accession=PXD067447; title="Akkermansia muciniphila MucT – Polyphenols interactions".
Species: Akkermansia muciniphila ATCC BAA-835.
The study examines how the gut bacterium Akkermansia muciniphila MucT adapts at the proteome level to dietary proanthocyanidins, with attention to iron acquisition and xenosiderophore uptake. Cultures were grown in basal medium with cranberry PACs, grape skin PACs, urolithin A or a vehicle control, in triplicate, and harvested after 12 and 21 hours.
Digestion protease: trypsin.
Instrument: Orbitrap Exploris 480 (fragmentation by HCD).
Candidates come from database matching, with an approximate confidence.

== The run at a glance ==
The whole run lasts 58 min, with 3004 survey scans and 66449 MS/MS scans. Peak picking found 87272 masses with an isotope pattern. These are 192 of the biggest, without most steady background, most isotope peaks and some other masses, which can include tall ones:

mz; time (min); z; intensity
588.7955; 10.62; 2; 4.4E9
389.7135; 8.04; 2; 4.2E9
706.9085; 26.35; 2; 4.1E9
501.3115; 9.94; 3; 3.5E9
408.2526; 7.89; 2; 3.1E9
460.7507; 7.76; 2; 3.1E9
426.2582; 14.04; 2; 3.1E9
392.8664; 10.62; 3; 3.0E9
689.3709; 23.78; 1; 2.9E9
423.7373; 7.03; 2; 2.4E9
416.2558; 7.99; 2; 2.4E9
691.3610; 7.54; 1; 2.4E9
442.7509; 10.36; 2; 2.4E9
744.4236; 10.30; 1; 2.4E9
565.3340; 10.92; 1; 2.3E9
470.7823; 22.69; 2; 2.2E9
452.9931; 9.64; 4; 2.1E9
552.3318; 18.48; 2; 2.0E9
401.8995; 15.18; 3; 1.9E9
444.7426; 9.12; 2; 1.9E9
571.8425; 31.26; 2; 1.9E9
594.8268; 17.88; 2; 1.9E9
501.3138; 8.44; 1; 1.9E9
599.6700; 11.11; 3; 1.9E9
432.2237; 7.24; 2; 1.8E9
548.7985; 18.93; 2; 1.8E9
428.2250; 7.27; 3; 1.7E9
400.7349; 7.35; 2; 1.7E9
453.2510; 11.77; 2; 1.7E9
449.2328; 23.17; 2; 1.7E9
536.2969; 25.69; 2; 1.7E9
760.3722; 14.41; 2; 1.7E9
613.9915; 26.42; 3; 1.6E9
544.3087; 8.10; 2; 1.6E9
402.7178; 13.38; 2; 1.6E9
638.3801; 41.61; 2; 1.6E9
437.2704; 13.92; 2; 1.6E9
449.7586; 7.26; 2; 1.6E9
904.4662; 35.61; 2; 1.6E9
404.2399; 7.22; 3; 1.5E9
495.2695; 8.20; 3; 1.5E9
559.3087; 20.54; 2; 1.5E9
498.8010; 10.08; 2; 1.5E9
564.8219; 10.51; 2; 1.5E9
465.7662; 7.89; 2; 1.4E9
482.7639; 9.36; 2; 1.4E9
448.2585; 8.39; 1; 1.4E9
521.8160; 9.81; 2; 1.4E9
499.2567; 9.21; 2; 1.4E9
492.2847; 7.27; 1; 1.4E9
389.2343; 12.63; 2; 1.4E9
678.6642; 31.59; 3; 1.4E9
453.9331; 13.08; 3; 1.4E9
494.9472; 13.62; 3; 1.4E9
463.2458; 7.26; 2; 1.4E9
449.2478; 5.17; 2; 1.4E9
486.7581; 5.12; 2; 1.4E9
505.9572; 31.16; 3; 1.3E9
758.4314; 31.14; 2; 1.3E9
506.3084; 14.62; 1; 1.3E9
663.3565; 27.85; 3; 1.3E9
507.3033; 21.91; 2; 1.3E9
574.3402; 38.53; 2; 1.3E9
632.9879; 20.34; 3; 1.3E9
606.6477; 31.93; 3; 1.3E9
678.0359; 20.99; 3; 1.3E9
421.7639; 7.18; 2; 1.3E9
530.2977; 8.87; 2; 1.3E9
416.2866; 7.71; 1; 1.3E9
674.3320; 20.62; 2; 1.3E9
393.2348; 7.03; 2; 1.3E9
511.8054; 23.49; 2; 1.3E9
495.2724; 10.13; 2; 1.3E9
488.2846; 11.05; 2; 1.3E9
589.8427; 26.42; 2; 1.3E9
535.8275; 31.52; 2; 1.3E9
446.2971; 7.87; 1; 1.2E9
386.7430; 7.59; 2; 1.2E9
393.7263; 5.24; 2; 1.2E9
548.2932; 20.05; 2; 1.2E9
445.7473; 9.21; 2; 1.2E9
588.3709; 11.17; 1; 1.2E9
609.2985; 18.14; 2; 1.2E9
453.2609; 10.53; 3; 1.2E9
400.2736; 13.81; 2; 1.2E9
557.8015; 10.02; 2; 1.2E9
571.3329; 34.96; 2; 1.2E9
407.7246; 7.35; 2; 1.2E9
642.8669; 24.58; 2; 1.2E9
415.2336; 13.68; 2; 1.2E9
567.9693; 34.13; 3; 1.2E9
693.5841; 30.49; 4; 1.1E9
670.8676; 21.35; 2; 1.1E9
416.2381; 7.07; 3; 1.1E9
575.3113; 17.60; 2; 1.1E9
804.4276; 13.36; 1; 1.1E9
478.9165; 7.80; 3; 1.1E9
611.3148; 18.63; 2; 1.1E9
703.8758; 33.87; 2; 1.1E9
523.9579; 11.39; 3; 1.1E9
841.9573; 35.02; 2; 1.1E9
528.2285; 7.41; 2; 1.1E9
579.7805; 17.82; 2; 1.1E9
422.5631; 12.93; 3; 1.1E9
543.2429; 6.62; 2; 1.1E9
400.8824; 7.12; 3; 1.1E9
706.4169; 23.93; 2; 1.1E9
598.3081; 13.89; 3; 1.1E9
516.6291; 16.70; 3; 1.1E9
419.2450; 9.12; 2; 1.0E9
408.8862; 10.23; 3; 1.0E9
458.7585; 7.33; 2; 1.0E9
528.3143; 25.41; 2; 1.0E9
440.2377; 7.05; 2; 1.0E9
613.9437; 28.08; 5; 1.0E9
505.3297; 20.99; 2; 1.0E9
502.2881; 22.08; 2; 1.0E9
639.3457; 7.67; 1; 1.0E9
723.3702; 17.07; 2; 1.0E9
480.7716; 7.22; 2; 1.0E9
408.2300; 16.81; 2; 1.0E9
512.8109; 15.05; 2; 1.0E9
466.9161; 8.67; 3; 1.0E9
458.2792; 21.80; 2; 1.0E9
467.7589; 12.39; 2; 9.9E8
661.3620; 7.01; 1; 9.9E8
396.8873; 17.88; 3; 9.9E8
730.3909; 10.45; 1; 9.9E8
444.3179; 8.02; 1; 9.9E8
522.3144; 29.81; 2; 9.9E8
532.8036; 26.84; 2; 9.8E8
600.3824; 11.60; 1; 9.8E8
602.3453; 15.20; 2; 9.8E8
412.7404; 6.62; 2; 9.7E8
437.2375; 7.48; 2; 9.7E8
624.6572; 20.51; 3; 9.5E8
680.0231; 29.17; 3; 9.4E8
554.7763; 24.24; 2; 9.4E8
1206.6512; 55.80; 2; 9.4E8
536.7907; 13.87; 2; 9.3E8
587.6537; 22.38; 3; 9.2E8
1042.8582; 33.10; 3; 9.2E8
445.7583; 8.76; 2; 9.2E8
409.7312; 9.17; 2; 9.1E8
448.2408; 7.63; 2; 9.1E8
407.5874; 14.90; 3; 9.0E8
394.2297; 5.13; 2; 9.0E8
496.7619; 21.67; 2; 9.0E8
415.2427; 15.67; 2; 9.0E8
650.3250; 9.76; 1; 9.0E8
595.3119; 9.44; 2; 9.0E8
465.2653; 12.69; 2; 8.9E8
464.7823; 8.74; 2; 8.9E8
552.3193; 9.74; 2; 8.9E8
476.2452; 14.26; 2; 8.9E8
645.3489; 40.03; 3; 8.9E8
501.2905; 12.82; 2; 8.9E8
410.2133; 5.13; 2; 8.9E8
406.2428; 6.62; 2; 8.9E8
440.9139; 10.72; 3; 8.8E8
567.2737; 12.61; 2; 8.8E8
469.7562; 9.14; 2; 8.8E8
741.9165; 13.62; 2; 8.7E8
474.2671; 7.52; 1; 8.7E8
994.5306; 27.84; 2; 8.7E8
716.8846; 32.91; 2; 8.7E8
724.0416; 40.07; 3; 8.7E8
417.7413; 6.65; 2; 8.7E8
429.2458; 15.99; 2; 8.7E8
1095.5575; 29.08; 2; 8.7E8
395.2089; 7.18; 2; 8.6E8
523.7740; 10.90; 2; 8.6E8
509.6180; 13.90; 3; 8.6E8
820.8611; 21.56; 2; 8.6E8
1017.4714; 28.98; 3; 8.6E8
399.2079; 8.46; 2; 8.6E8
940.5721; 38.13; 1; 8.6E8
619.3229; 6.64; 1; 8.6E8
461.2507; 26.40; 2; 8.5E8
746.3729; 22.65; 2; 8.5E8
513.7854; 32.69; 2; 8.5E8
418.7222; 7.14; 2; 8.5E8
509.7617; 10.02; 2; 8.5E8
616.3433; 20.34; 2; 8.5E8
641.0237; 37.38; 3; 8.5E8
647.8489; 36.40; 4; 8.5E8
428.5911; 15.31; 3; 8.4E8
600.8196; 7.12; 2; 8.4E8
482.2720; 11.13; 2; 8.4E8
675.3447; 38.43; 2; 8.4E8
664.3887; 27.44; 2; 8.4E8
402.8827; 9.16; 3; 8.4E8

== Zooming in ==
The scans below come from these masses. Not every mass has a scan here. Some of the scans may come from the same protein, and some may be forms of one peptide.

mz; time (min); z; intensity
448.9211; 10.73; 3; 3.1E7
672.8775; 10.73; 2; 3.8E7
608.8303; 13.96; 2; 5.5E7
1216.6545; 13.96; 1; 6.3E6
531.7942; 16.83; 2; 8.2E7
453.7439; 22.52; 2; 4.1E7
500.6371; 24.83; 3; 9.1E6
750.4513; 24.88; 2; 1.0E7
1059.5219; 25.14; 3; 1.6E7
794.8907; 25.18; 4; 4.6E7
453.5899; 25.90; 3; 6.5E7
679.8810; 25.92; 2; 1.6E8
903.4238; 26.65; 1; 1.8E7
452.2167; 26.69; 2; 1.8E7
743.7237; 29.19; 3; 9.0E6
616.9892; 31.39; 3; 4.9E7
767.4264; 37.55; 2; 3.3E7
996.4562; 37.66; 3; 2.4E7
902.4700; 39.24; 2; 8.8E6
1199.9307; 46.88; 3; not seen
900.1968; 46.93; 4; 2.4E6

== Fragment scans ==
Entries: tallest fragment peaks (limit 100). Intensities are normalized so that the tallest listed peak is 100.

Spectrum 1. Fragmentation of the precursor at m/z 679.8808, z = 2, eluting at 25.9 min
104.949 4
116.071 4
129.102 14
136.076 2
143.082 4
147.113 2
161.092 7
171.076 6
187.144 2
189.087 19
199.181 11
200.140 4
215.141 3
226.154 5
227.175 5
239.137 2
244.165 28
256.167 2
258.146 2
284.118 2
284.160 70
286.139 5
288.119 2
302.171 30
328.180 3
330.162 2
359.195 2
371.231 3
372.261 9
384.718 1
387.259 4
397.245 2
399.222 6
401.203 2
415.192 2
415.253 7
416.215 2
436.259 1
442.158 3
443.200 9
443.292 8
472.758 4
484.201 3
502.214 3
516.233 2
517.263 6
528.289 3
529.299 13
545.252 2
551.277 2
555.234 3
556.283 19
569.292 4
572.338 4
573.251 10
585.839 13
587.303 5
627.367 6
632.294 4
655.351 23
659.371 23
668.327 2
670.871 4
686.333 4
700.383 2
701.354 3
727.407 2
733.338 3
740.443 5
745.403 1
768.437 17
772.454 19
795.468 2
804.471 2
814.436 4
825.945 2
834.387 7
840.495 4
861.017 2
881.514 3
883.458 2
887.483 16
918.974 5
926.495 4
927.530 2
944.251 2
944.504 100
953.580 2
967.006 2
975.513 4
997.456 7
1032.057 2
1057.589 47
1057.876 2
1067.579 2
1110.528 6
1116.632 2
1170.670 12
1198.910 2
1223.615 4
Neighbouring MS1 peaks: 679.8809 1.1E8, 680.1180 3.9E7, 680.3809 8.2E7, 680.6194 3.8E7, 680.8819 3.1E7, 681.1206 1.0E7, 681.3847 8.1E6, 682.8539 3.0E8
Fragment ions: [(147.11, "y1"), (244.17, "y2"), (372.26, "y3"), (443.29, "y4"), (572.34, "y5"), (659.37, "y6"), (772.45, "y7"), (887.48, "y8"), (944.50, "y9"), (472.76, "y9²⁺"), (1057.59, "y10"), (529.30, "y10²⁺"), (1170.67, "y11"), (585.84, "y11²⁺"), (189.09, "b2"), (302.17, "b3"), (415.25, "b4"), (587.30, "b6"), (700.38, "b7"), (129.10, "y1-H2O"), (226.15, "y2-H2O"), (926.50, "y9-H2O"), (171.08, "b2-H2O"), (284.16, "b3-H2O"), (397.25, "b4-H2O"), (569.29, "b6-H2O"), (161.09, "a2"), (387.26, "a4"), (670.87, "parent-H2O²⁺"), (187.14, "TL-CO internal"), (199.18, "LL-CO internal"), (200.14, "AK internal"), (215.14, "TL internal"), (227.18, "LL internal"), (286.14, "LGD internal"), (288.12, "SEA internal"), (399.22, "LLGD internal"), (401.20, "ISEA internal"), (416.22, "SEAK internal")]
Assignment: STLLGDISEAKPK
Est. probability: 99%
Could also be: none close

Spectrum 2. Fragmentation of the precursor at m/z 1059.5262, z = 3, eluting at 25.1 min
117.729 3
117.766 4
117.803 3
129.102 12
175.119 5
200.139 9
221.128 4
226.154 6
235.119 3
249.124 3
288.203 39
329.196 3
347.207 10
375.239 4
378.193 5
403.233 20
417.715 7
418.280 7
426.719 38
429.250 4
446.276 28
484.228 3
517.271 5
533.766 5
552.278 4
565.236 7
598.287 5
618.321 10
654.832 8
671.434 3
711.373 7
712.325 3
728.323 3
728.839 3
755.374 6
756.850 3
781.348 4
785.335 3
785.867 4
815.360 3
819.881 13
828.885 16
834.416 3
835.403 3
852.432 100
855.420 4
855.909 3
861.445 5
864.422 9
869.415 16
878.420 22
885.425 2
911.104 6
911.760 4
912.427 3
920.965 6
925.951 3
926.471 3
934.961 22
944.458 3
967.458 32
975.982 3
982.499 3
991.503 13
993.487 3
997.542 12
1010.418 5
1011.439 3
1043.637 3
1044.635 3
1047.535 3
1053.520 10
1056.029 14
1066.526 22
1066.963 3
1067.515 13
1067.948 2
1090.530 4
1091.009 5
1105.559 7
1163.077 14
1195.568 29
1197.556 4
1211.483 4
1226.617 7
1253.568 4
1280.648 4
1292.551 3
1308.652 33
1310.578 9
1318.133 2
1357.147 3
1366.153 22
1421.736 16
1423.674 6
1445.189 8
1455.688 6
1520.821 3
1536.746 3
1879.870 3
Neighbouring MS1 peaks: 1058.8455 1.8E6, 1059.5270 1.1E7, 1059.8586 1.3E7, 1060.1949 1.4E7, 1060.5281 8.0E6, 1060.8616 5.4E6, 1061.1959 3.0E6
Fragment ions: [(175.12, "y1"), (288.20, "y2"), (403.23, "y3"), (517.27, "y4"), (618.32, "y5"), (755.37, "y6"), (378.19, "y6²⁺"), (852.43, "y7"), (426.72, "y7²⁺"), (967.46, "y8"), (484.23, "y8²⁺"), (1066.53, "y9"), (533.77, "y9²⁺"), (1195.57, "y10"), (598.29, "y10²⁺"), (1308.65, "y11"), (654.83, "y11²⁺"), (1421.74, "y12"), (711.37, "y12²⁺"), (1520.82, "y13"), (861.45, "y16²⁺"), (975.98, "y19²⁺"), (1253.57, "y26²⁺"), (1366.15, "y28²⁺"), (200.14, "b2"), (347.21, "b3"), (446.28, "b4"), (997.54, "b10"), (1226.62, "b13"), (1455.69, "b16"), (756.85, "b17²⁺"), (828.89, "b19²⁺"), (878.42, "b20²⁺"), (934.96, "b21²⁺"), (991.50, "b22²⁺"), (1056.03, "b23²⁺"), (1105.56, "b24²⁺"), (1163.08, "b25²⁺"), (1445.19, "b30²⁺"), (834.42, "y7-H2O"), (835.40, "y7-NH3"), (417.72, "y7-H2O²⁺"), (1357.15, "y28-H2O²⁺"), (329.20, "b3-H2O"), (429.25, "b4-NH3"), (819.88, "b19-H2O²⁺"), (869.42, "b20-H2O²⁺"), (925.95, "b21-H2O²⁺"), (982.50, "b22-H2O²⁺"), (418.28, "a4"), (1053.52, "parent-H2O³⁺"), (226.15, "PK internal"), (235.12, "PH internal"), (375.24, "KFV internal"), (552.28, "PKGGPD internal"), (565.24, "PHTND internal")]
Assignment: AKFVPKGGPDGGDGGDGGSVILEVDPHTNDLR
Est. probability: 98%
Could also be: none close

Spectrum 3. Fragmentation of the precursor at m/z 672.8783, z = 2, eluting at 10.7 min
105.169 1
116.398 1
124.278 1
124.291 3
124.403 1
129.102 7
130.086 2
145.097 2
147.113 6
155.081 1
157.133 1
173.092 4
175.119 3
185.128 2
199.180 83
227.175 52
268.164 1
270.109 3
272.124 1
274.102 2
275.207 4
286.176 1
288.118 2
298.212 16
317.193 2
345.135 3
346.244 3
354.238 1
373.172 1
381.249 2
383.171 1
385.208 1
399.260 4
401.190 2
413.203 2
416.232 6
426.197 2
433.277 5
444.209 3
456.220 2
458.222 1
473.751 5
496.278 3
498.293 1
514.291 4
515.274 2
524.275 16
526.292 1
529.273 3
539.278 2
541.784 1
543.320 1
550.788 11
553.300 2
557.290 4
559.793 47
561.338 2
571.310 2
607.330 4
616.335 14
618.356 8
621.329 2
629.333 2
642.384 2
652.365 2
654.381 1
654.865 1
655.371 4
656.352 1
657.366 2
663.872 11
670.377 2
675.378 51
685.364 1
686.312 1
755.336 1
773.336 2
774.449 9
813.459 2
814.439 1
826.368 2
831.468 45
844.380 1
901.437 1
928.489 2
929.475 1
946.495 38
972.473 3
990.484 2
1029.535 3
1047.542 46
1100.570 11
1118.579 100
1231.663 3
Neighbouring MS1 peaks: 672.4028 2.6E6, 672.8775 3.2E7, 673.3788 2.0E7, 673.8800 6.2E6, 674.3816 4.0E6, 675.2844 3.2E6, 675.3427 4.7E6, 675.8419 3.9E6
Fragment ions: [(147.11, "y1"), (275.21, "y2"), (346.24, "y3"), (433.28, "y4"), (561.34, "y5"), (618.36, "y6"), (675.38, "y7"), (774.45, "y8"), (831.47, "y9"), (946.50, "y10"), (473.75, "y10²⁺"), (1047.54, "y11"), (524.28, "y11²⁺"), (1118.58, "y12"), (559.79, "y12²⁺"), (1231.66, "y13"), (616.34, "y13²⁺"), (227.18, "b2"), (298.21, "b3"), (399.26, "b4"), (514.29, "b5"), (571.31, "b6"), (670.38, "b7"), (129.10, "y1-H2O"), (130.09, "y1-NH3"), (543.32, "y5-H2O"), (657.37, "y7-H2O"), (813.46, "y9-H2O"), (814.44, "y9-NH3"), (928.49, "y10-H2O"), (929.48, "y10-NH3"), (1029.54, "y11-H2O"), (515.27, "y11-H2O²⁺"), (1100.57, "y12-H2O"), (550.79, "y12-H2O²⁺"), (607.33, "y13-H2O²⁺"), (381.25, "b4-H2O"), (496.28, "b5-H2O"), (553.30, "b6-H2O"), (652.37, "b7-H2O"), (199.18, "a2"), (642.38, "a7"), (663.87, "parent-H2O²⁺"), (145.10, "AT-CO internal"), (155.08, "AT-H2O internal"), (157.13, "IA-CO internal"), (173.09, "AT internal"), (185.13, "IA internal"), (268.16, "IAT-H2O internal"), (270.11, "ATD-H2O internal"), (272.12, "DGV internal"), (274.10, "TDG internal"), (286.18, "IAT internal"), (288.12, "ATD internal"), (373.17, "TDGV internal")]
Assignment: LIATDGVGGQSAKK
Est. probability: 99%
Could also be: none close

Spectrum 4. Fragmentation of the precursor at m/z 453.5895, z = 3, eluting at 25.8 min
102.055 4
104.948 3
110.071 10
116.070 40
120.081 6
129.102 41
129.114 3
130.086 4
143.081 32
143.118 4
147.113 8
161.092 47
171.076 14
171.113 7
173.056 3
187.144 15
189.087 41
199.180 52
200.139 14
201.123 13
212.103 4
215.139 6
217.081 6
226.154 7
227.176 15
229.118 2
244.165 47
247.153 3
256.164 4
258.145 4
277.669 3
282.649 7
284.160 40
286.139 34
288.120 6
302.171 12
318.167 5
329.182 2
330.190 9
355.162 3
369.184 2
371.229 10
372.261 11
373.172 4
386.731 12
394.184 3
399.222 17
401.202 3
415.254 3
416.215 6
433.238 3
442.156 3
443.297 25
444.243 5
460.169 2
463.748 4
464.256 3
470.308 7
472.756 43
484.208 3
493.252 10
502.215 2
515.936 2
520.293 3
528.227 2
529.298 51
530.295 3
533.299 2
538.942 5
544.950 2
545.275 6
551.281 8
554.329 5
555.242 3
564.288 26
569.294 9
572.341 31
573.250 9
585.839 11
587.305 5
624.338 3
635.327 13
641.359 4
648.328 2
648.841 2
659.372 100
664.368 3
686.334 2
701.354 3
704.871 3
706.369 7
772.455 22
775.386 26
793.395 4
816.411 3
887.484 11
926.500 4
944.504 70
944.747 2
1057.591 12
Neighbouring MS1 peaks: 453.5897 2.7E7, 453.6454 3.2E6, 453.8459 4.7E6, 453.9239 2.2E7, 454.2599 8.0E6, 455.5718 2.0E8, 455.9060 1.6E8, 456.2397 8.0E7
The same neutral mass as scan 1, in a different charge state and at about the same time. Recurring here: scan 1's y6, y7, y8, y9, y9²⁺, y10, y10²⁺ and y11²⁺.
Fragment ions: [(147.11, "y1"), (244.17, "y2"), (372.26, "y3"), (443.30, "y4"), (572.34, "y5"), (659.37, "y6"), (330.19, "y6²⁺"), (772.46, "y7"), (386.73, "y7²⁺"), (887.48, "y8"), (444.24, "y8²⁺"), (944.50, "y9"), (472.76, "y9²⁺"), (1057.59, "y10"), (529.30, "y10²⁺"), (585.84, "y11²⁺"), (189.09, "b2"), (302.17, "b3"), (415.25, "b4"), (587.31, "b6"), (129.10, "y1-H2O"), (130.09, "y1-NH3"), (226.15, "y2-H2O"), (554.33, "y5-H2O"), (277.67, "y5-H2O²⁺"), (641.36, "y6-H2O"), (926.50, "y9-H2O"), (463.75, "y9-H2O²⁺"), (520.29, "y10-H2O²⁺"), (171.08, "b2-H2O"), (284.16, "b3-H2O"), (569.29, "b6-H2O"), (161.09, "a2"), (143.12, "LG-CO internal"), (171.11, "LG internal"), (173.06, "GD internal"), (187.14, "TL-CO internal"), (199.18, "LL-CO internal"), (200.14, "AK internal"), (201.12, "IS internal"), (215.14, "TL internal"), (217.08, "SE internal"), (227.18, "LL internal"), (229.12, "DI internal"), (286.14, "LGD internal"), (288.12, "SEA internal"), (329.18, "EAK internal"), (373.17, "GDIS internal"), (399.22, "LLGD internal"), (401.20, "ISEA internal"), (416.22, "SEAK internal"), (102.06, "imm. E")]
Assignment: STLLGDISEAKPK
Est. probability: 99%
Could also be: none close

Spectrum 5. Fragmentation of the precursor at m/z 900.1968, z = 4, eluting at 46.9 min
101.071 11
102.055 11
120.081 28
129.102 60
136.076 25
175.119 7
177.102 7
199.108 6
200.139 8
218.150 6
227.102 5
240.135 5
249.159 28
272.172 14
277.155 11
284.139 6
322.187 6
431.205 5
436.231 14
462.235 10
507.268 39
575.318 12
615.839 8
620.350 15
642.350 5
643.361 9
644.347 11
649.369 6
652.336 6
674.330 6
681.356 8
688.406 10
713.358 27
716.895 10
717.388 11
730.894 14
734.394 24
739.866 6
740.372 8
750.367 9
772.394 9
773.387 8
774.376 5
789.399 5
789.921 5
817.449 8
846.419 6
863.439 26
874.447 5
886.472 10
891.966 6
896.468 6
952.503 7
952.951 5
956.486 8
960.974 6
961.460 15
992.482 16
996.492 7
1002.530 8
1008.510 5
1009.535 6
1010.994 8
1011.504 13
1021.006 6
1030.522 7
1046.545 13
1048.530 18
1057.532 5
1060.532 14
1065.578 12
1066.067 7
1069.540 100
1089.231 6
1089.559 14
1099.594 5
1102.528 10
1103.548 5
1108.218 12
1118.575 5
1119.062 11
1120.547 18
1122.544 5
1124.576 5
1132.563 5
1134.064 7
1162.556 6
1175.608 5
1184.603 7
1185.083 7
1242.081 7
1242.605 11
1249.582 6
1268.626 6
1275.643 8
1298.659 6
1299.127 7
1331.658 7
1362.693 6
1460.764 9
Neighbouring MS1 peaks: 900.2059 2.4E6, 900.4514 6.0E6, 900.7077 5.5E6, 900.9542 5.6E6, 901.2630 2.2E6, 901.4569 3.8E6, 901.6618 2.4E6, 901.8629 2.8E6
Fragment ions: [(175.12, "y1"), (322.19, "y2"), (436.23, "y3"), (507.27, "y4"), (620.35, "y5"), (734.39, "y6"), (863.44, "y7"), (992.48, "y8"), (1120.55, "y10"), (1249.58, "y11"), (961.46, "y17²⁺"), (1010.99, "y18²⁺"), (674.33, "y18³⁺"), (1060.53, "y19²⁺"), (1134.06, "y20²⁺"), (1275.64, "y22²⁺"), (277.16, "b2"), (1048.53, "b9"), (1331.66, "b11"), (739.87, "b12²⁺"), (789.40, "b13²⁺"), (874.45, "b15²⁺"), (846.42, "y7-NH3"), (1102.53, "y10-H2O"), (952.95, "y17-NH3²⁺"), (774.38, "b7-H2O"), (1030.52, "b9-H2O"), (249.16, "a2"), (431.21, "PWF internal"), (101.07, "imm. Q"), (102.06, "imm. E"), (120.08, "imm. F"), (136.08, "imm. Y"), (740.37, "b12²⁺ 13C"), (1011.50, "y18²⁺ 13C")]
Assignment: LYSEDLAKQPWFVVANKMDLEGAEENLANFR
Est. probability: 99%
Could also be: none close

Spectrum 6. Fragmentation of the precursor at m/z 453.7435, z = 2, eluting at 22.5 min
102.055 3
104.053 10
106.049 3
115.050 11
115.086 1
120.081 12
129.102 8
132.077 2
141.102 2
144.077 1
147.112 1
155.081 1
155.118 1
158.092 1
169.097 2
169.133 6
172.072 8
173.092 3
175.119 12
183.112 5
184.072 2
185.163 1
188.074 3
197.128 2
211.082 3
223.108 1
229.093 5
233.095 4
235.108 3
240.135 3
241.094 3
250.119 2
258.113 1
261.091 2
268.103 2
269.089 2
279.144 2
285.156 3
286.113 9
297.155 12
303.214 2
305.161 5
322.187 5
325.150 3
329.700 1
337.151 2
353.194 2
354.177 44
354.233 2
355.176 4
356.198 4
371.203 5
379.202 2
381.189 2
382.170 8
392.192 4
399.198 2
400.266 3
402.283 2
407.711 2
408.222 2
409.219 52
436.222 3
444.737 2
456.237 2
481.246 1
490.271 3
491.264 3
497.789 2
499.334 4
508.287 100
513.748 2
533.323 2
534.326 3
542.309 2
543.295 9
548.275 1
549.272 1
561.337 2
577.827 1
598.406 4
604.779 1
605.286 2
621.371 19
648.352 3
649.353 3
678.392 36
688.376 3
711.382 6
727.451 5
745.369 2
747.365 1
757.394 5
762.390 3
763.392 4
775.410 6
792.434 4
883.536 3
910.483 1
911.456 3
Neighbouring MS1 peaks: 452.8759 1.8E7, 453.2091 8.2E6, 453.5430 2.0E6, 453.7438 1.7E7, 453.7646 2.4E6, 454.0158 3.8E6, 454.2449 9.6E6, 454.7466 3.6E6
Fragment ions: [(175.12, "y1"), (322.19, "y2"), (409.22, "y3"), (508.29, "y4"), (621.37, "y5"), (678.39, "y6"), (792.43, "y7"), (115.05, "b2"), (229.09, "b3"), (286.11, "b4"), (399.20, "b5"), (158.09, "y1-NH3"), (305.16, "y2-NH3"), (392.19, "y3-NH3"), (491.26, "y4-NH3"), (775.41, "y7-NH3"), (211.08, "b3-H2O"), (268.10, "b4-H2O"), (269.09, "b4-NH3"), (381.19, "b5-H2O"), (382.17, "b5-NH3"), (371.20, "a5"), (444.74, "parent-H2O²⁺"), (144.08, "GN-CO internal"), (172.07, "GN internal"), (235.11, "SF internal"), (285.16, "NGL internal"), (120.08, "imm. F")]
Assignment: GGNGLVSFR
Est. probability: 99%
Could also be: none close
Probably mixed in: MEADFNDMVKR, 3+, precursor 452.54. Ions: b2 261.09, y2 303.21, y3 402.28, y4 533.32, y5 648.35, y6 762.39

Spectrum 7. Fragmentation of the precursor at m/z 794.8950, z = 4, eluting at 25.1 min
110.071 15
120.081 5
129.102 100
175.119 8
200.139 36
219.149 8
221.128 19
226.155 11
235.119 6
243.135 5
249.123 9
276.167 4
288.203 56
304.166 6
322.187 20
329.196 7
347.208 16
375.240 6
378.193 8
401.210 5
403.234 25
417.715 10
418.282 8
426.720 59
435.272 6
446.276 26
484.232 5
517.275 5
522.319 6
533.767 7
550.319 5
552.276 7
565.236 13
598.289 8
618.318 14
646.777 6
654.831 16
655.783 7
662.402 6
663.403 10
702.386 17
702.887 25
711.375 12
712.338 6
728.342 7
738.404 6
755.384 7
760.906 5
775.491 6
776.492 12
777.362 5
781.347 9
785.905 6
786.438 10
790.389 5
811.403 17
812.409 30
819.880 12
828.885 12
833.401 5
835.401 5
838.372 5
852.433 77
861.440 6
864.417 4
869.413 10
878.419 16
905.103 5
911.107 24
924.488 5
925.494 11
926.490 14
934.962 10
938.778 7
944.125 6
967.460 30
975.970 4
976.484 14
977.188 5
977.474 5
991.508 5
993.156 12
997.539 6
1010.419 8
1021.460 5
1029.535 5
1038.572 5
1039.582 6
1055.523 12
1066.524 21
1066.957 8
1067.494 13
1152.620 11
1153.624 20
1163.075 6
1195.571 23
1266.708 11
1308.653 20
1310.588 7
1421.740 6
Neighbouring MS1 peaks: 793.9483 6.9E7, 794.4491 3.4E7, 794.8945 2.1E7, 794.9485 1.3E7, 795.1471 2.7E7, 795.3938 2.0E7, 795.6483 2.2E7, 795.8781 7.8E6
The same neutral mass as scan 2, in a different charge state and at about the same time. Shared peaks include that scan's y9²⁺, y10, y10²⁺, y11, y11²⁺, y12, y12²⁺ and y16²⁺.
Fragment ions: [(175.12, "y1"), (288.20, "y2"), (403.23, "y3"), (517.28, "y4"), (618.32, "y5"), (755.38, "y6"), (378.19, "y6²⁺"), (852.43, "y7"), (426.72, "y7²⁺"), (967.46, "y8"), (484.23, "y8²⁺"), (1066.52, "y9"), (533.77, "y9²⁺"), (1195.57, "y10"), (598.29, "y10²⁺"), (1308.65, "y11"), (654.83, "y11²⁺"), (1421.74, "y12"), (711.38, "y12²⁺"), (760.91, "y13²⁺"), (861.44, "y16²⁺"), (911.11, "y28³⁺"), (944.13, "y29³⁺"), (993.16, "y30³⁺"), (200.14, "b2"), (347.21, "b3"), (446.28, "b4"), (997.54, "b10"), (728.34, "b16²⁺"), (828.89, "b19²⁺"), (878.42, "b20²⁺"), (934.96, "b21²⁺"), (991.51, "b22²⁺"), (1163.08, "b25²⁺"), (835.40, "y7-NH3"), (417.72, "y7-H2O²⁺"), (329.20, "b3-H2O"), (819.88, "b19-H2O²⁺"), (869.41, "b20-H2O²⁺"), (418.28, "a4"), (790.39, "parent-H2O⁴⁺"), (226.16, "PK internal"), (235.12, "PH internal"), (243.14, "LE internal"), (375.24, "KFV internal"), (552.28, "PKGGPD internal"), (565.24, "PHTND internal"), (110.07, "imm. H"), (120.08, "imm. F")]
Assignment: AKFVPKGGPDGGDGGDGGSVILEVDPHTNDLR
Est. probability: 99%
Could also be: none close
Probably mixed in: IAHLNLLPQGQPER, 2+, precursor 793.45. Ions: b3 322.19, b4 435.27, b6 662.40, y7 811.40, y8 924.49

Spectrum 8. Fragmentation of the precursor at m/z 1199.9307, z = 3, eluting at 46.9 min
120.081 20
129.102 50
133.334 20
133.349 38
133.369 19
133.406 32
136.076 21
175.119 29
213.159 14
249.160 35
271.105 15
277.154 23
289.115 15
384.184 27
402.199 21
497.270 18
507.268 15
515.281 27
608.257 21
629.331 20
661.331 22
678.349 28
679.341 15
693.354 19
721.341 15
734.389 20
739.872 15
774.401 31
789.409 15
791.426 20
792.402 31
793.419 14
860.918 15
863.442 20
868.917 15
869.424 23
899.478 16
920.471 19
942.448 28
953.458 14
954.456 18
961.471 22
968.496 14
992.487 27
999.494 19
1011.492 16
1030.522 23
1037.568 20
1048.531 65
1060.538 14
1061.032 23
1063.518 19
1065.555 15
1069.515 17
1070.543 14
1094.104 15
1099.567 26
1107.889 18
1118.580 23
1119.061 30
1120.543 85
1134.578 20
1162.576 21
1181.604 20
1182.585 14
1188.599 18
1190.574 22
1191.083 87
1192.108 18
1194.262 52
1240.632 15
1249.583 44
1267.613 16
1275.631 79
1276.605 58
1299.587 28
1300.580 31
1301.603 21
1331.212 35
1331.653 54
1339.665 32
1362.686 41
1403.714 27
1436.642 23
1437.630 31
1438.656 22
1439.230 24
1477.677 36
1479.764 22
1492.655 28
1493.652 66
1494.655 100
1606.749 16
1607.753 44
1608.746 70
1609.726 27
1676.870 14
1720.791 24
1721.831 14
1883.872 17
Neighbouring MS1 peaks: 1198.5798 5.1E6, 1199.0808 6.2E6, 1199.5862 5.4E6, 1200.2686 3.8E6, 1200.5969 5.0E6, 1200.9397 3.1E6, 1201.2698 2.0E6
Same neutral mass as scan 5, at another charge and at about the same time. Shared peaks include scan 5's y6, y7, y8, y10, y11, y17²⁺, y19²⁺ and y22²⁺.
Fragment ions: [(175.12, "y1"), (507.27, "y4"), (734.39, "y6"), (863.44, "y7"), (992.49, "y8"), (1063.52, "y9"), (1120.54, "y10"), (1249.58, "y11"), (1362.69, "y12"), (1477.68, "y13"), (1608.75, "y14"), (868.92, "y15²⁺"), (961.47, "y17²⁺"), (1060.54, "y19²⁺"), (1275.63, "y22²⁺"), (1339.67, "y23²⁺"), (1403.71, "y24²⁺"), (1439.23, "y25²⁺"), (277.15, "b2"), (608.26, "b5"), (721.34, "b6"), (920.47, "b8"), (1048.53, "b9"), (1331.65, "b11"), (739.87, "b12²⁺"), (789.41, "b13²⁺"), (1676.87, "b14"), (1061.03, "b18²⁺"), (1118.58, "b19²⁺"), (1030.52, "b9-H2O"), (249.16, "a2"), (1194.26, "parent-NH3³⁺"), (120.08, "imm. F"), (136.08, "imm. Y"), (869.42, "y15²⁺ 13C")]
Assignment: LYSEDLAKQPWFVVANKMDLEGAEENLANFR
Est. probability: 99%
Could also be: none close
Probably mixed in: SNSLLYLIGHTEDEMGGSVFAR, 2+, precursor 1198.58. Ions: b3 289.12, b4 402.20, b5 515.28, b6 678.35, b7 791.43, y9 953.46, y14 1492.66

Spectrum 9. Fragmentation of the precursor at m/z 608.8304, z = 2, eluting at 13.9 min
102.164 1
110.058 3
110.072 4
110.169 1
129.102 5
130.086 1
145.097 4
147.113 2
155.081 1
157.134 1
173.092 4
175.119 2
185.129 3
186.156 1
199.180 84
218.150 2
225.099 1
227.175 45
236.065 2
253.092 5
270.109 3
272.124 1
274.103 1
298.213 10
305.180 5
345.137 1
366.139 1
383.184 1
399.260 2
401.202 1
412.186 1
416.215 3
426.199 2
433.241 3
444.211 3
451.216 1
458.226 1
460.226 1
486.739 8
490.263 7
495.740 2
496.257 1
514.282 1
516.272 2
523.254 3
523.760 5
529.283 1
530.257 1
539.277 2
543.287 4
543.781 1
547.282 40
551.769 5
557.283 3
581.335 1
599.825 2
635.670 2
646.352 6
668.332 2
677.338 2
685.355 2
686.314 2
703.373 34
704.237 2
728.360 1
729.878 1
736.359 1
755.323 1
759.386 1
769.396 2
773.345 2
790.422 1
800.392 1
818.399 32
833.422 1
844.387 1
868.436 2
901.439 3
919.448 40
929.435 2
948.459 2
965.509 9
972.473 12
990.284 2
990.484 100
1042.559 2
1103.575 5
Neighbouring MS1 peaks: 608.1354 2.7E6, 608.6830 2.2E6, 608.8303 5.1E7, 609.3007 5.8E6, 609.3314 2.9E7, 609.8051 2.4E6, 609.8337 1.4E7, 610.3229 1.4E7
Compared with scan 3, the neutral mass is about 128.10 Da lighter. Shared peaks include scan 3's b2, b3, b4, b5 and y1. Moved by the same mass: that scan's y3 to 218.15 (y2 here), y4 to 305.18 (y3 here), y5 to 433.24 (y4 here), y6 to 490.26 (y5 here), y7 to 547.28 (y6 here).
Fragment ions: [(147.11, "y1"), (218.15, "y2"), (305.18, "y3"), (433.24, "y4"), (490.26, "y5"), (547.28, "y6"), (646.35, "y7"), (703.37, "y8"), (818.40, "y9"), (919.45, "y10"), (460.23, "y10²⁺"), (990.48, "y11"), (1103.58, "y12"), (227.18, "b2"), (298.21, "b3"), (399.26, "b4"), (514.28, "b5"), (129.10, "y1-H2O"), (130.09, "y1-NH3"), (416.22, "y4-NH3"), (530.26, "y6-NH3"), (800.39, "y9-H2O"), (901.44, "y10-H2O"), (972.47, "y11-H2O"), (486.74, "y11-H2O²⁺"), (543.29, "y12-H2O²⁺"), (199.18, "a2"), (599.83, "parent-H2O²⁺"), (145.10, "AT-CO internal"), (155.08, "AT-H2O internal"), (157.13, "IA-CO internal"), (173.09, "AT internal"), (185.13, "IA internal"), (272.12, "DGV internal"), (274.10, "TDG internal"), (401.20, "IATD internal")]
Assignment: LIATDGVGGQSAK
Est. probability: 99%
Could also be: none close

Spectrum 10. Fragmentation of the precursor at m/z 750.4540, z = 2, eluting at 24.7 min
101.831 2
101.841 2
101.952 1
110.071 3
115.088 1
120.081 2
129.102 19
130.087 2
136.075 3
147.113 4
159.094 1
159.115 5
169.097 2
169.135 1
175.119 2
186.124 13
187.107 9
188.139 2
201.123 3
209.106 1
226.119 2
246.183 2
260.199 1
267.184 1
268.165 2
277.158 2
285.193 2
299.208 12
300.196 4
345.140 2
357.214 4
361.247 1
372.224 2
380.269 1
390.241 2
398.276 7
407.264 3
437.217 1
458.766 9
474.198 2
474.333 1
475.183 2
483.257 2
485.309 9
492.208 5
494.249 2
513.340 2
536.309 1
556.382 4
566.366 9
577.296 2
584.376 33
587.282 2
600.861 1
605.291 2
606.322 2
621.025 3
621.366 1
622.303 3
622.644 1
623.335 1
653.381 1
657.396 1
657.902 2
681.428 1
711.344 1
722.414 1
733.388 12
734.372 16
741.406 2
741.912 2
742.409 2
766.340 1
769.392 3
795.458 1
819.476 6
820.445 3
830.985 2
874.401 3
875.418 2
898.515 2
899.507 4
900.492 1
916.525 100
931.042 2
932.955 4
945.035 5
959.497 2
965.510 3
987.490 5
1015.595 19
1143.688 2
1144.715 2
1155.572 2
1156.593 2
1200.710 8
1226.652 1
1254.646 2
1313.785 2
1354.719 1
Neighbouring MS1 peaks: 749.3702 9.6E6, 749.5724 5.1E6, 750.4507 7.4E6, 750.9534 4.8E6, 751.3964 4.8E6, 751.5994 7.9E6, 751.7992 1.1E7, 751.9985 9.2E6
Fragment ions: [(175.12, "y1"), (722.41, "y6"), (819.48, "y7"), (916.53, "y8"), (458.77, "y8²⁺"), (1015.60, "y9"), (1143.69, "y10"), (1200.71, "y11"), (600.86, "y11²⁺"), (1313.79, "y12"), (657.40, "y12²⁺"), (187.11, "b2"), (300.20, "b3"), (357.21, "b4"), (485.31, "b5"), (584.38, "b6"), (681.43, "b7"), (898.52, "y8-H2O"), (899.51, "y8-NH3"), (169.10, "b2-H2O"), (566.37, "b6-H2O"), (1144.72, "b12-H2O"), (159.12, "a2"), (556.38, "a6"), (186.12, "GK internal"), (285.19, "GKV internal"), (299.21, "IGK internal"), (390.24, "IIY internal"), (398.28, "VIGK internal"), (136.08, "imm. Y"), (657.90, "y12²⁺ 13C")]
Assignment: SVIGKVPPGTIIYR
Est. probability: 99%
Could also be: none close

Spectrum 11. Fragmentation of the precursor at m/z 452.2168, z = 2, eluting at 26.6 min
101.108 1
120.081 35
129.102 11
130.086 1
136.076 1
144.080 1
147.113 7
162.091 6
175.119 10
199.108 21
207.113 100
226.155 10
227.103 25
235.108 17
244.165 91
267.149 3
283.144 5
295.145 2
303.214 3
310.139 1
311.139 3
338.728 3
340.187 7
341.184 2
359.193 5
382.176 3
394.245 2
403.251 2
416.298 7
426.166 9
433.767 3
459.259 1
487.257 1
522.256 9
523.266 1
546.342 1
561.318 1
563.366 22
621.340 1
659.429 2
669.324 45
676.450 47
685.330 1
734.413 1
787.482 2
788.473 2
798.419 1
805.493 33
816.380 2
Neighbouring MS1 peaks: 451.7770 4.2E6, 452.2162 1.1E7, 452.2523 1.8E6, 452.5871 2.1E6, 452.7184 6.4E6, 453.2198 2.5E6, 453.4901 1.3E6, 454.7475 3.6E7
Fragment ions: [(147.11, "y1"), (244.17, "y2"), (359.19, "y3"), (522.26, "y4"), (669.32, "y5"), (235.11, "b2"), (382.18, "b3"), (129.10, "y1-H2O"), (130.09, "y1-NH3"), (226.16, "y2-H2O"), (341.18, "y3-H2O"), (207.11, "a2"), (267.15, "FF-CO internal"), (283.14, "FY-CO internal"), (295.15, "FF internal"), (311.14, "FY internal"), (426.17, "FYD internal"), (101.11, "imm. K"), (120.08, "imm. F"), (136.08, "imm. Y")]
Assignment: SFFYDPK
Est. probability: 99%
Could also be: none close

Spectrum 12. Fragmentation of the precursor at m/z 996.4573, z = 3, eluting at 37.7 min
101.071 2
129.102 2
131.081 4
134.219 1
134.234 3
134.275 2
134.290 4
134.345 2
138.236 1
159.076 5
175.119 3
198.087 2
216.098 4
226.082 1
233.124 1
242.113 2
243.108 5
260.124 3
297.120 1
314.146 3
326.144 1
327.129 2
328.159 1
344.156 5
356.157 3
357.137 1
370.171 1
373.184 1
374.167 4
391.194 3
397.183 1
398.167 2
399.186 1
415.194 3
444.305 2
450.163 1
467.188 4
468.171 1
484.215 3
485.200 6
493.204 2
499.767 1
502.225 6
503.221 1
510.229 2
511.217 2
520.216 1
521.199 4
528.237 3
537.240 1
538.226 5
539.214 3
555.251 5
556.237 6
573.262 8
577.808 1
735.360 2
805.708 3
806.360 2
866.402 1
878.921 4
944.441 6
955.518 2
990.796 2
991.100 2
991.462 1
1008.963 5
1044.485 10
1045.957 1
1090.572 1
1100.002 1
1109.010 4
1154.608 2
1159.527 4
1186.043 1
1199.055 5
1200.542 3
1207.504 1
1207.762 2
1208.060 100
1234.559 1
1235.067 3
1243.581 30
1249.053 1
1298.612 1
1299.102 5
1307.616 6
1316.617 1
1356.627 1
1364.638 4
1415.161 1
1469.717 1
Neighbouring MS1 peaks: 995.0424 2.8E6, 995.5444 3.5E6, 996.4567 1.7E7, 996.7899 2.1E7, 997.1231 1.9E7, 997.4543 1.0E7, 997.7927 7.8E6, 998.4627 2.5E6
Fragment ions: [(175.12, "y1"), (444.31, "y3"), (499.77, "y7²⁺"), (1154.61, "y9"), (577.81, "y9²⁺"), (1469.72, "y12"), (735.36, "y12²⁺"), (878.92, "y15²⁺"), (944.44, "y16²⁺"), (1008.96, "y17²⁺"), (1044.49, "y18²⁺"), (1109.01, "y19²⁺"), (1159.53, "y20²⁺"), (1208.06, "y21²⁺"), (1243.58, "y22²⁺"), (1307.62, "y23²⁺"), (1364.64, "y24²⁺"), (1415.16, "y25²⁺"), (159.08, "b2"), (260.12, "b3"), (374.17, "b4"), (502.23, "b5"), (573.26, "b6"), (1100.00, "y19-H2O²⁺"), (1199.06, "y21-H2O²⁺"), (1234.56, "y22-H2O²⁺"), (1235.07, "y22-NH3²⁺"), (1298.61, "y23-H2O²⁺"), (1299.10, "y23-NH3²⁺"), (242.11, "b3-H2O"), (356.16, "b4-H2O"), (357.14, "b4-NH3"), (484.22, "b5-H2O"), (485.20, "b5-NH3"), (555.25, "b6-H2O"), (556.24, "b6-NH3"), (131.08, "a2"), (990.80, "parent-NH3³⁺"), (198.09, "TN-H2O internal"), (216.10, "TN internal"), (243.11, "NQ internal"), (314.15, "NQA internal"), (326.14, "TNQ-H2O internal"), (344.16, "TNQ internal"), (399.19, "APTE internal"), (415.19, "ATNQ internal"), (101.07, "imm. Q")]
Assignment: SATNQAPTEAEMGTEGEEGVFFMELRR
Est. probability: 99%
Could also be: none close

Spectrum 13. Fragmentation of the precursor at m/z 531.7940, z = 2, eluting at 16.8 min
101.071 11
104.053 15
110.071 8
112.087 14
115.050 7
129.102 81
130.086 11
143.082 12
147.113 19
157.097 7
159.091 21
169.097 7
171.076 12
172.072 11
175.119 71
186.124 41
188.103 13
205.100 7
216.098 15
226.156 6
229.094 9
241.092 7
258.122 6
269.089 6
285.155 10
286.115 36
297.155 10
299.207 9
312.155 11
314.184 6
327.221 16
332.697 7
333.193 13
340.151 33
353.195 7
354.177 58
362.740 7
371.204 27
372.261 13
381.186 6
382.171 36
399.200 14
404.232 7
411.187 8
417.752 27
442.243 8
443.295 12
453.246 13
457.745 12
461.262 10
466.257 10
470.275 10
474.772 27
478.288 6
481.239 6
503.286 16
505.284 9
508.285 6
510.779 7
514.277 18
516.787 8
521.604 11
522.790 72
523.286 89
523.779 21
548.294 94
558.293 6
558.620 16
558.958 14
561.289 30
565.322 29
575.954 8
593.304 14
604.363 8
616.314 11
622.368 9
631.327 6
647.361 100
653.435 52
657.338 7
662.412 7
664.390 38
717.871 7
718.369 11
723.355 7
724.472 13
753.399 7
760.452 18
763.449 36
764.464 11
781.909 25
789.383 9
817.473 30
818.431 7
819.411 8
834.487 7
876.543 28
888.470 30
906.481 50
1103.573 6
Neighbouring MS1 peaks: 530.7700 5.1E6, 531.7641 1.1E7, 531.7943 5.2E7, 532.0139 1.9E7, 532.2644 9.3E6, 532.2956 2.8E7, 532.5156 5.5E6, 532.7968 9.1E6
Compared with scan 6, this peptide measures about 156.10 Da heavier. Shared peaks include that scan's b2, b3, b4, b5 and y1. Shifted by that mass: that scan's y2 to 478.29 (y3 here), y3 to 565.32 (y4 here), y4 to 664.39 (y5 here), y6 to 834.49 (y7 here).
Fragment ions: [(175.12, "y1"), (478.29, "y3"), (565.32, "y4"), (664.39, "y5"), (332.70, "y5²⁺"), (834.49, "y7"), (417.75, "y7²⁺"), (474.77, "y8²⁺"), (503.29, "y9²⁺"), (115.05, "b2"), (229.09, "b3"), (286.12, "b4"), (399.20, "b5"), (888.47, "b9"), (461.26, "y3-NH3"), (548.29, "y4-NH3"), (647.36, "y5-NH3"), (760.45, "y6-NH3"), (817.47, "y7-NH3"), (466.26, "y8-NH3²⁺"), (269.09, "b4-NH3"), (381.19, "b5-H2O"), (382.17, "b5-NH3"), (481.24, "b6-NH3"), (258.12, "a4"), (371.20, "a5"), (522.79, "parent-H2O²⁺"), (523.29, "parent-NH3²⁺"), (172.07, "GN internal"), (285.16, "NGL internal"), (112.09, "imm. R-NH3")]
Assignment: GGNGLVSFRR
Est. probability: 99%
Could also be: none close

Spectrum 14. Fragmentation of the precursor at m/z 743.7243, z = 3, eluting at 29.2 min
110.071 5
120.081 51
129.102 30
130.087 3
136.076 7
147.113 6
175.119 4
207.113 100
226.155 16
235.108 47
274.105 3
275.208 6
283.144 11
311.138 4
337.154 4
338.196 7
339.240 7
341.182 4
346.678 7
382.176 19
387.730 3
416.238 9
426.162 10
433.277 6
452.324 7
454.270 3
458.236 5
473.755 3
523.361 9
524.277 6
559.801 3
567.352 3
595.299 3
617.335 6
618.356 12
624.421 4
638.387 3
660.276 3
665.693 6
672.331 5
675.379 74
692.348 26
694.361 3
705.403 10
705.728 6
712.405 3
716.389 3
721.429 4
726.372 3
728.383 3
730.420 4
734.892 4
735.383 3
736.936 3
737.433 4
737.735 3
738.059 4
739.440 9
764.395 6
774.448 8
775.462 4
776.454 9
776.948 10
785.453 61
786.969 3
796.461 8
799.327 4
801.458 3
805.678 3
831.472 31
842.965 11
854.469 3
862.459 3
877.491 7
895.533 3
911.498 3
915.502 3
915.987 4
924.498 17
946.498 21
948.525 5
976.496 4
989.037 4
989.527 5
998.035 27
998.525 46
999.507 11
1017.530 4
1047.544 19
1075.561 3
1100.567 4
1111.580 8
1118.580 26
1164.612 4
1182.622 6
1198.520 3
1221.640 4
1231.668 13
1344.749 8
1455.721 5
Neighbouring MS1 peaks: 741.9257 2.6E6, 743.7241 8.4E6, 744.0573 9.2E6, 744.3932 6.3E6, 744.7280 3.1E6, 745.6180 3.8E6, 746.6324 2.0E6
Relative to scan 3, the neutral mass is about 884.41 Da heavier. The peaks in common include that scan's y9, y10, y10²⁺, y11, y11²⁺, y12, y12²⁺ and y13. Shifted by that mass: that scan's b2 to 1111.58 (b9 here), b3 to 1182.62 (b10 here), b6 to 1455.72 (b13 here).
Fragment ions: [(147.11, "y1"), (275.21, "y2"), (433.28, "y4"), (618.36, "y6"), (675.38, "y7"), (338.20, "y7²⁺"), (774.45, "y8"), (387.73, "y8²⁺"), (831.47, "y9"), (416.24, "y9²⁺"), (946.50, "y10"), (473.76, "y10²⁺"), (1047.54, "y11"), (524.28, "y11²⁺"), (1118.58, "y12"), (559.80, "y12²⁺"), (1231.67, "y13"), (1344.75, "y14"), (736.94, "y15²⁺"), (785.45, "y16²⁺"), (842.97, "y17²⁺"), (924.50, "y18²⁺"), (998.04, "y19²⁺"), (665.69, "y19³⁺"), (235.11, "b2"), (382.18, "b3"), (660.28, "b5"), (1111.58, "b9"), (1182.62, "b10"), (1455.72, "b13"), (129.10, "y1-H2O"), (130.09, "y1-NH3"), (1100.57, "y12-H2O"), (776.45, "y16-H2O²⁺"), (776.95, "y16-NH3²⁺"), (915.50, "y18-H2O²⁺"), (915.99, "y18-NH3²⁺"), (989.04, "y19-H2O²⁺"), (989.53, "y19-NH3²⁺"), (1164.61, "b10-H2O"), (207.11, "a2"), (738.06, "parent-NH3³⁺"), (226.16, "PK internal"), (274.11, "TDG internal"), (283.14, "FY-CO internal"), (311.14, "FY internal"), (339.24, "PKL internal"), (341.18, "DPK internal"), (452.32, "PKLI internal"), (454.27, "DPKL internal"), (523.36, "PKLIA internal"), (120.08, "imm. F"), (136.08, "imm. Y"), (737.43, "y15²⁺ 13C")]
Assignment: SFFYDPKLIATDGVGGQSAKK
Est. probability: 99%
Could also be: none close

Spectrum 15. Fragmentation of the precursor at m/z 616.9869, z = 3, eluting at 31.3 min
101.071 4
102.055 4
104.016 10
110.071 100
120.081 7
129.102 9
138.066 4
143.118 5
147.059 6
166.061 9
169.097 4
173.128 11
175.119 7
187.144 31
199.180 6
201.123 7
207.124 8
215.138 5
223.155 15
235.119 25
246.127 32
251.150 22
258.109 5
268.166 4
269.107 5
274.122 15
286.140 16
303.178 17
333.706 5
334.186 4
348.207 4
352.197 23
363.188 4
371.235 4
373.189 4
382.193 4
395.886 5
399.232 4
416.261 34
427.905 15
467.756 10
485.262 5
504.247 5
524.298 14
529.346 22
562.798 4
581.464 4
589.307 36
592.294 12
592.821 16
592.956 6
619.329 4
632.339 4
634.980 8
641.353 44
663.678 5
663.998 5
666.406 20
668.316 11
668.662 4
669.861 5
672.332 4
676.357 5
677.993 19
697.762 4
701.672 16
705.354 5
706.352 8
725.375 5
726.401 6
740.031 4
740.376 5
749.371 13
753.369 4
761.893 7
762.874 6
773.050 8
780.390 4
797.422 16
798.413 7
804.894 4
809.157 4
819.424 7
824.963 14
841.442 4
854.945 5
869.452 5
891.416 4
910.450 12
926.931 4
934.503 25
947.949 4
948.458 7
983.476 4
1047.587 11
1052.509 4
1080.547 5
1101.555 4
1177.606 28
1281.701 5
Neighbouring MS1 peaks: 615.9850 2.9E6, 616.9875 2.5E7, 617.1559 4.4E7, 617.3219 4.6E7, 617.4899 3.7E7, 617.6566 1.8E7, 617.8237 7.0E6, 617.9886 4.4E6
Fragment ions: [(175.12, "y1"), (668.32, "y6"), (910.45, "y8"), (1080.55, "y10"), (1177.61, "y11"), (589.31, "y11²⁺"), (274.12, "b2"), (373.19, "b3"), (672.33, "b6"), (147.06, "a1"), (246.13, "a2"), (258.11, "EGA internal"), (268.17, "IPG internal"), (286.14, "VAD internal"), (102.06, "imm. E"), (110.07, "imm. H")]
Assignment: C[+71.0371]VVADIPGIIEGAHNNR
Est. probability: 40%
Could also be: something unlisted (confidence 60%)

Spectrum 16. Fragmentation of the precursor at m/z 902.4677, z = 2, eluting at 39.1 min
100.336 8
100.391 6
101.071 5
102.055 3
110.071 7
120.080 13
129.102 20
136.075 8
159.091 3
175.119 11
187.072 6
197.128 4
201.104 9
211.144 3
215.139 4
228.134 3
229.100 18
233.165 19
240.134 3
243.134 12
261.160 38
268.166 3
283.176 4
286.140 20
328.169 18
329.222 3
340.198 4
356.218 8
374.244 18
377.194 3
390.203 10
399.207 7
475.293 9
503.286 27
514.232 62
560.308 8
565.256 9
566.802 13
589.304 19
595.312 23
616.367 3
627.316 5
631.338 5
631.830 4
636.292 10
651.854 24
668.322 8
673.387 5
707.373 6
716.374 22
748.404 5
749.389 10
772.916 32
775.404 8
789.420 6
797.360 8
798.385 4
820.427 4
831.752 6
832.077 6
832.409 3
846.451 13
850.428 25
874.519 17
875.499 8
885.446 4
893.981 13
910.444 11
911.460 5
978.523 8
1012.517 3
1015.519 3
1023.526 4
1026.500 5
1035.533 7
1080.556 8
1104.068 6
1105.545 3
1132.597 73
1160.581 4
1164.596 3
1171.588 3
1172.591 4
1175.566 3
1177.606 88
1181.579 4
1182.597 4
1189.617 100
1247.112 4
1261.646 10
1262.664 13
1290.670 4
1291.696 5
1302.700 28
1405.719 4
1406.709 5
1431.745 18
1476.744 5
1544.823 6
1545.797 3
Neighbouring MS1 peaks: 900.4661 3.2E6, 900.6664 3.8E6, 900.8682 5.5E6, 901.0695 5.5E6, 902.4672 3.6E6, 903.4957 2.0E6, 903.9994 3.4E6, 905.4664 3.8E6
Fragment ions: [(175.12, "y1"), (668.32, "y6"), (797.36, "y7"), (910.44, "y8"), (1023.53, "y9"), (1080.56, "y10"), (1177.61, "y11"), (589.30, "y11²⁺"), (1290.67, "y12"), (1405.72, "y13"), (1476.74, "y14"), (229.10, "b2"), (328.17, "b3"), (399.21, "b4"), (514.23, "b5"), (627.32, "b6"), (1160.58, "y11-NH3"), (749.39, "b15-H2O²⁺"), (201.10, "a2"), (268.17, "IPG internal"), (286.14, "VAD internal"), (356.22, "IIE internal"), (102.06, "imm. E"), (110.07, "imm. H")]
Assignment: [+26.0157]-CVVADIPGIIEGAHNNR
Est. probability: 85%
Could also be: something unlisted (confidence 15%)

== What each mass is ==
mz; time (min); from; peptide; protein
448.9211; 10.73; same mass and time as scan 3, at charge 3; LIATDGVGGQSAKK; obg
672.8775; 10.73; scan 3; LIATDGVGGQSAKK; obg
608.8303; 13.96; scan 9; LIATDGVGGQSAK; obg
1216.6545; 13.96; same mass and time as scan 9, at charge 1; LIATDGVGGQSAK; obg
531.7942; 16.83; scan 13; GGNGLVSFRR; obg
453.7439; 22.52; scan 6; GGNGLVSFR; obg
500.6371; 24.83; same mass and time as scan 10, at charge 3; SVIGKVPPGTIIYR; obg
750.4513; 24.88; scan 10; SVIGKVPPGTIIYR; obg
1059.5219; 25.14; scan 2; AKFVPKGGPDGGDGGDGGSVILEVDPHTNDLR; obg
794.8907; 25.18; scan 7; AKFVPKGGPDGGDGGDGGSVILEVDPHTNDLR; obg
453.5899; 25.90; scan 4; STLLGDISEAKPK; obg
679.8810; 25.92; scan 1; STLLGDISEAKPK; obg
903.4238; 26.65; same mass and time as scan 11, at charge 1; SFFYDPK; obg
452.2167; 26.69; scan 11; SFFYDPK; obg
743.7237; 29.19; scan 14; SFFYDPKLIATDGVGGQSAKK; obg
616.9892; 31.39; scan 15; C[+71.0371]VVADIPGIIEGAHNNR (only a guess); obg, if the peptide is right
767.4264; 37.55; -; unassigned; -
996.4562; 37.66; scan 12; SATNQAPTEAEMGTEGEEGVFFMELRR; obg
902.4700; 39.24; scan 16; [+26.0157]-CVVADIPGIIEGAHNNR; obg
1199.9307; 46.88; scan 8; LYSEDLAKQPWFVVANKMDLEGAEENLANFR; obg
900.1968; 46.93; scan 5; LYSEDLAKQPWFVVANKMDLEGAEENLANFR; obg

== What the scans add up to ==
- Scans 1, 2, 3, 4, 5, 6, 7, 8, 9, 10, 11, 12, 13, 14 and 16: 12 peptides of GTPase Obg (obg, B2UQ30). These scans cover residues 15-77, 84-97, 148-174, 189-201, 225-241 and 284-314 of its 350 residues. Scan 15 may belong here too.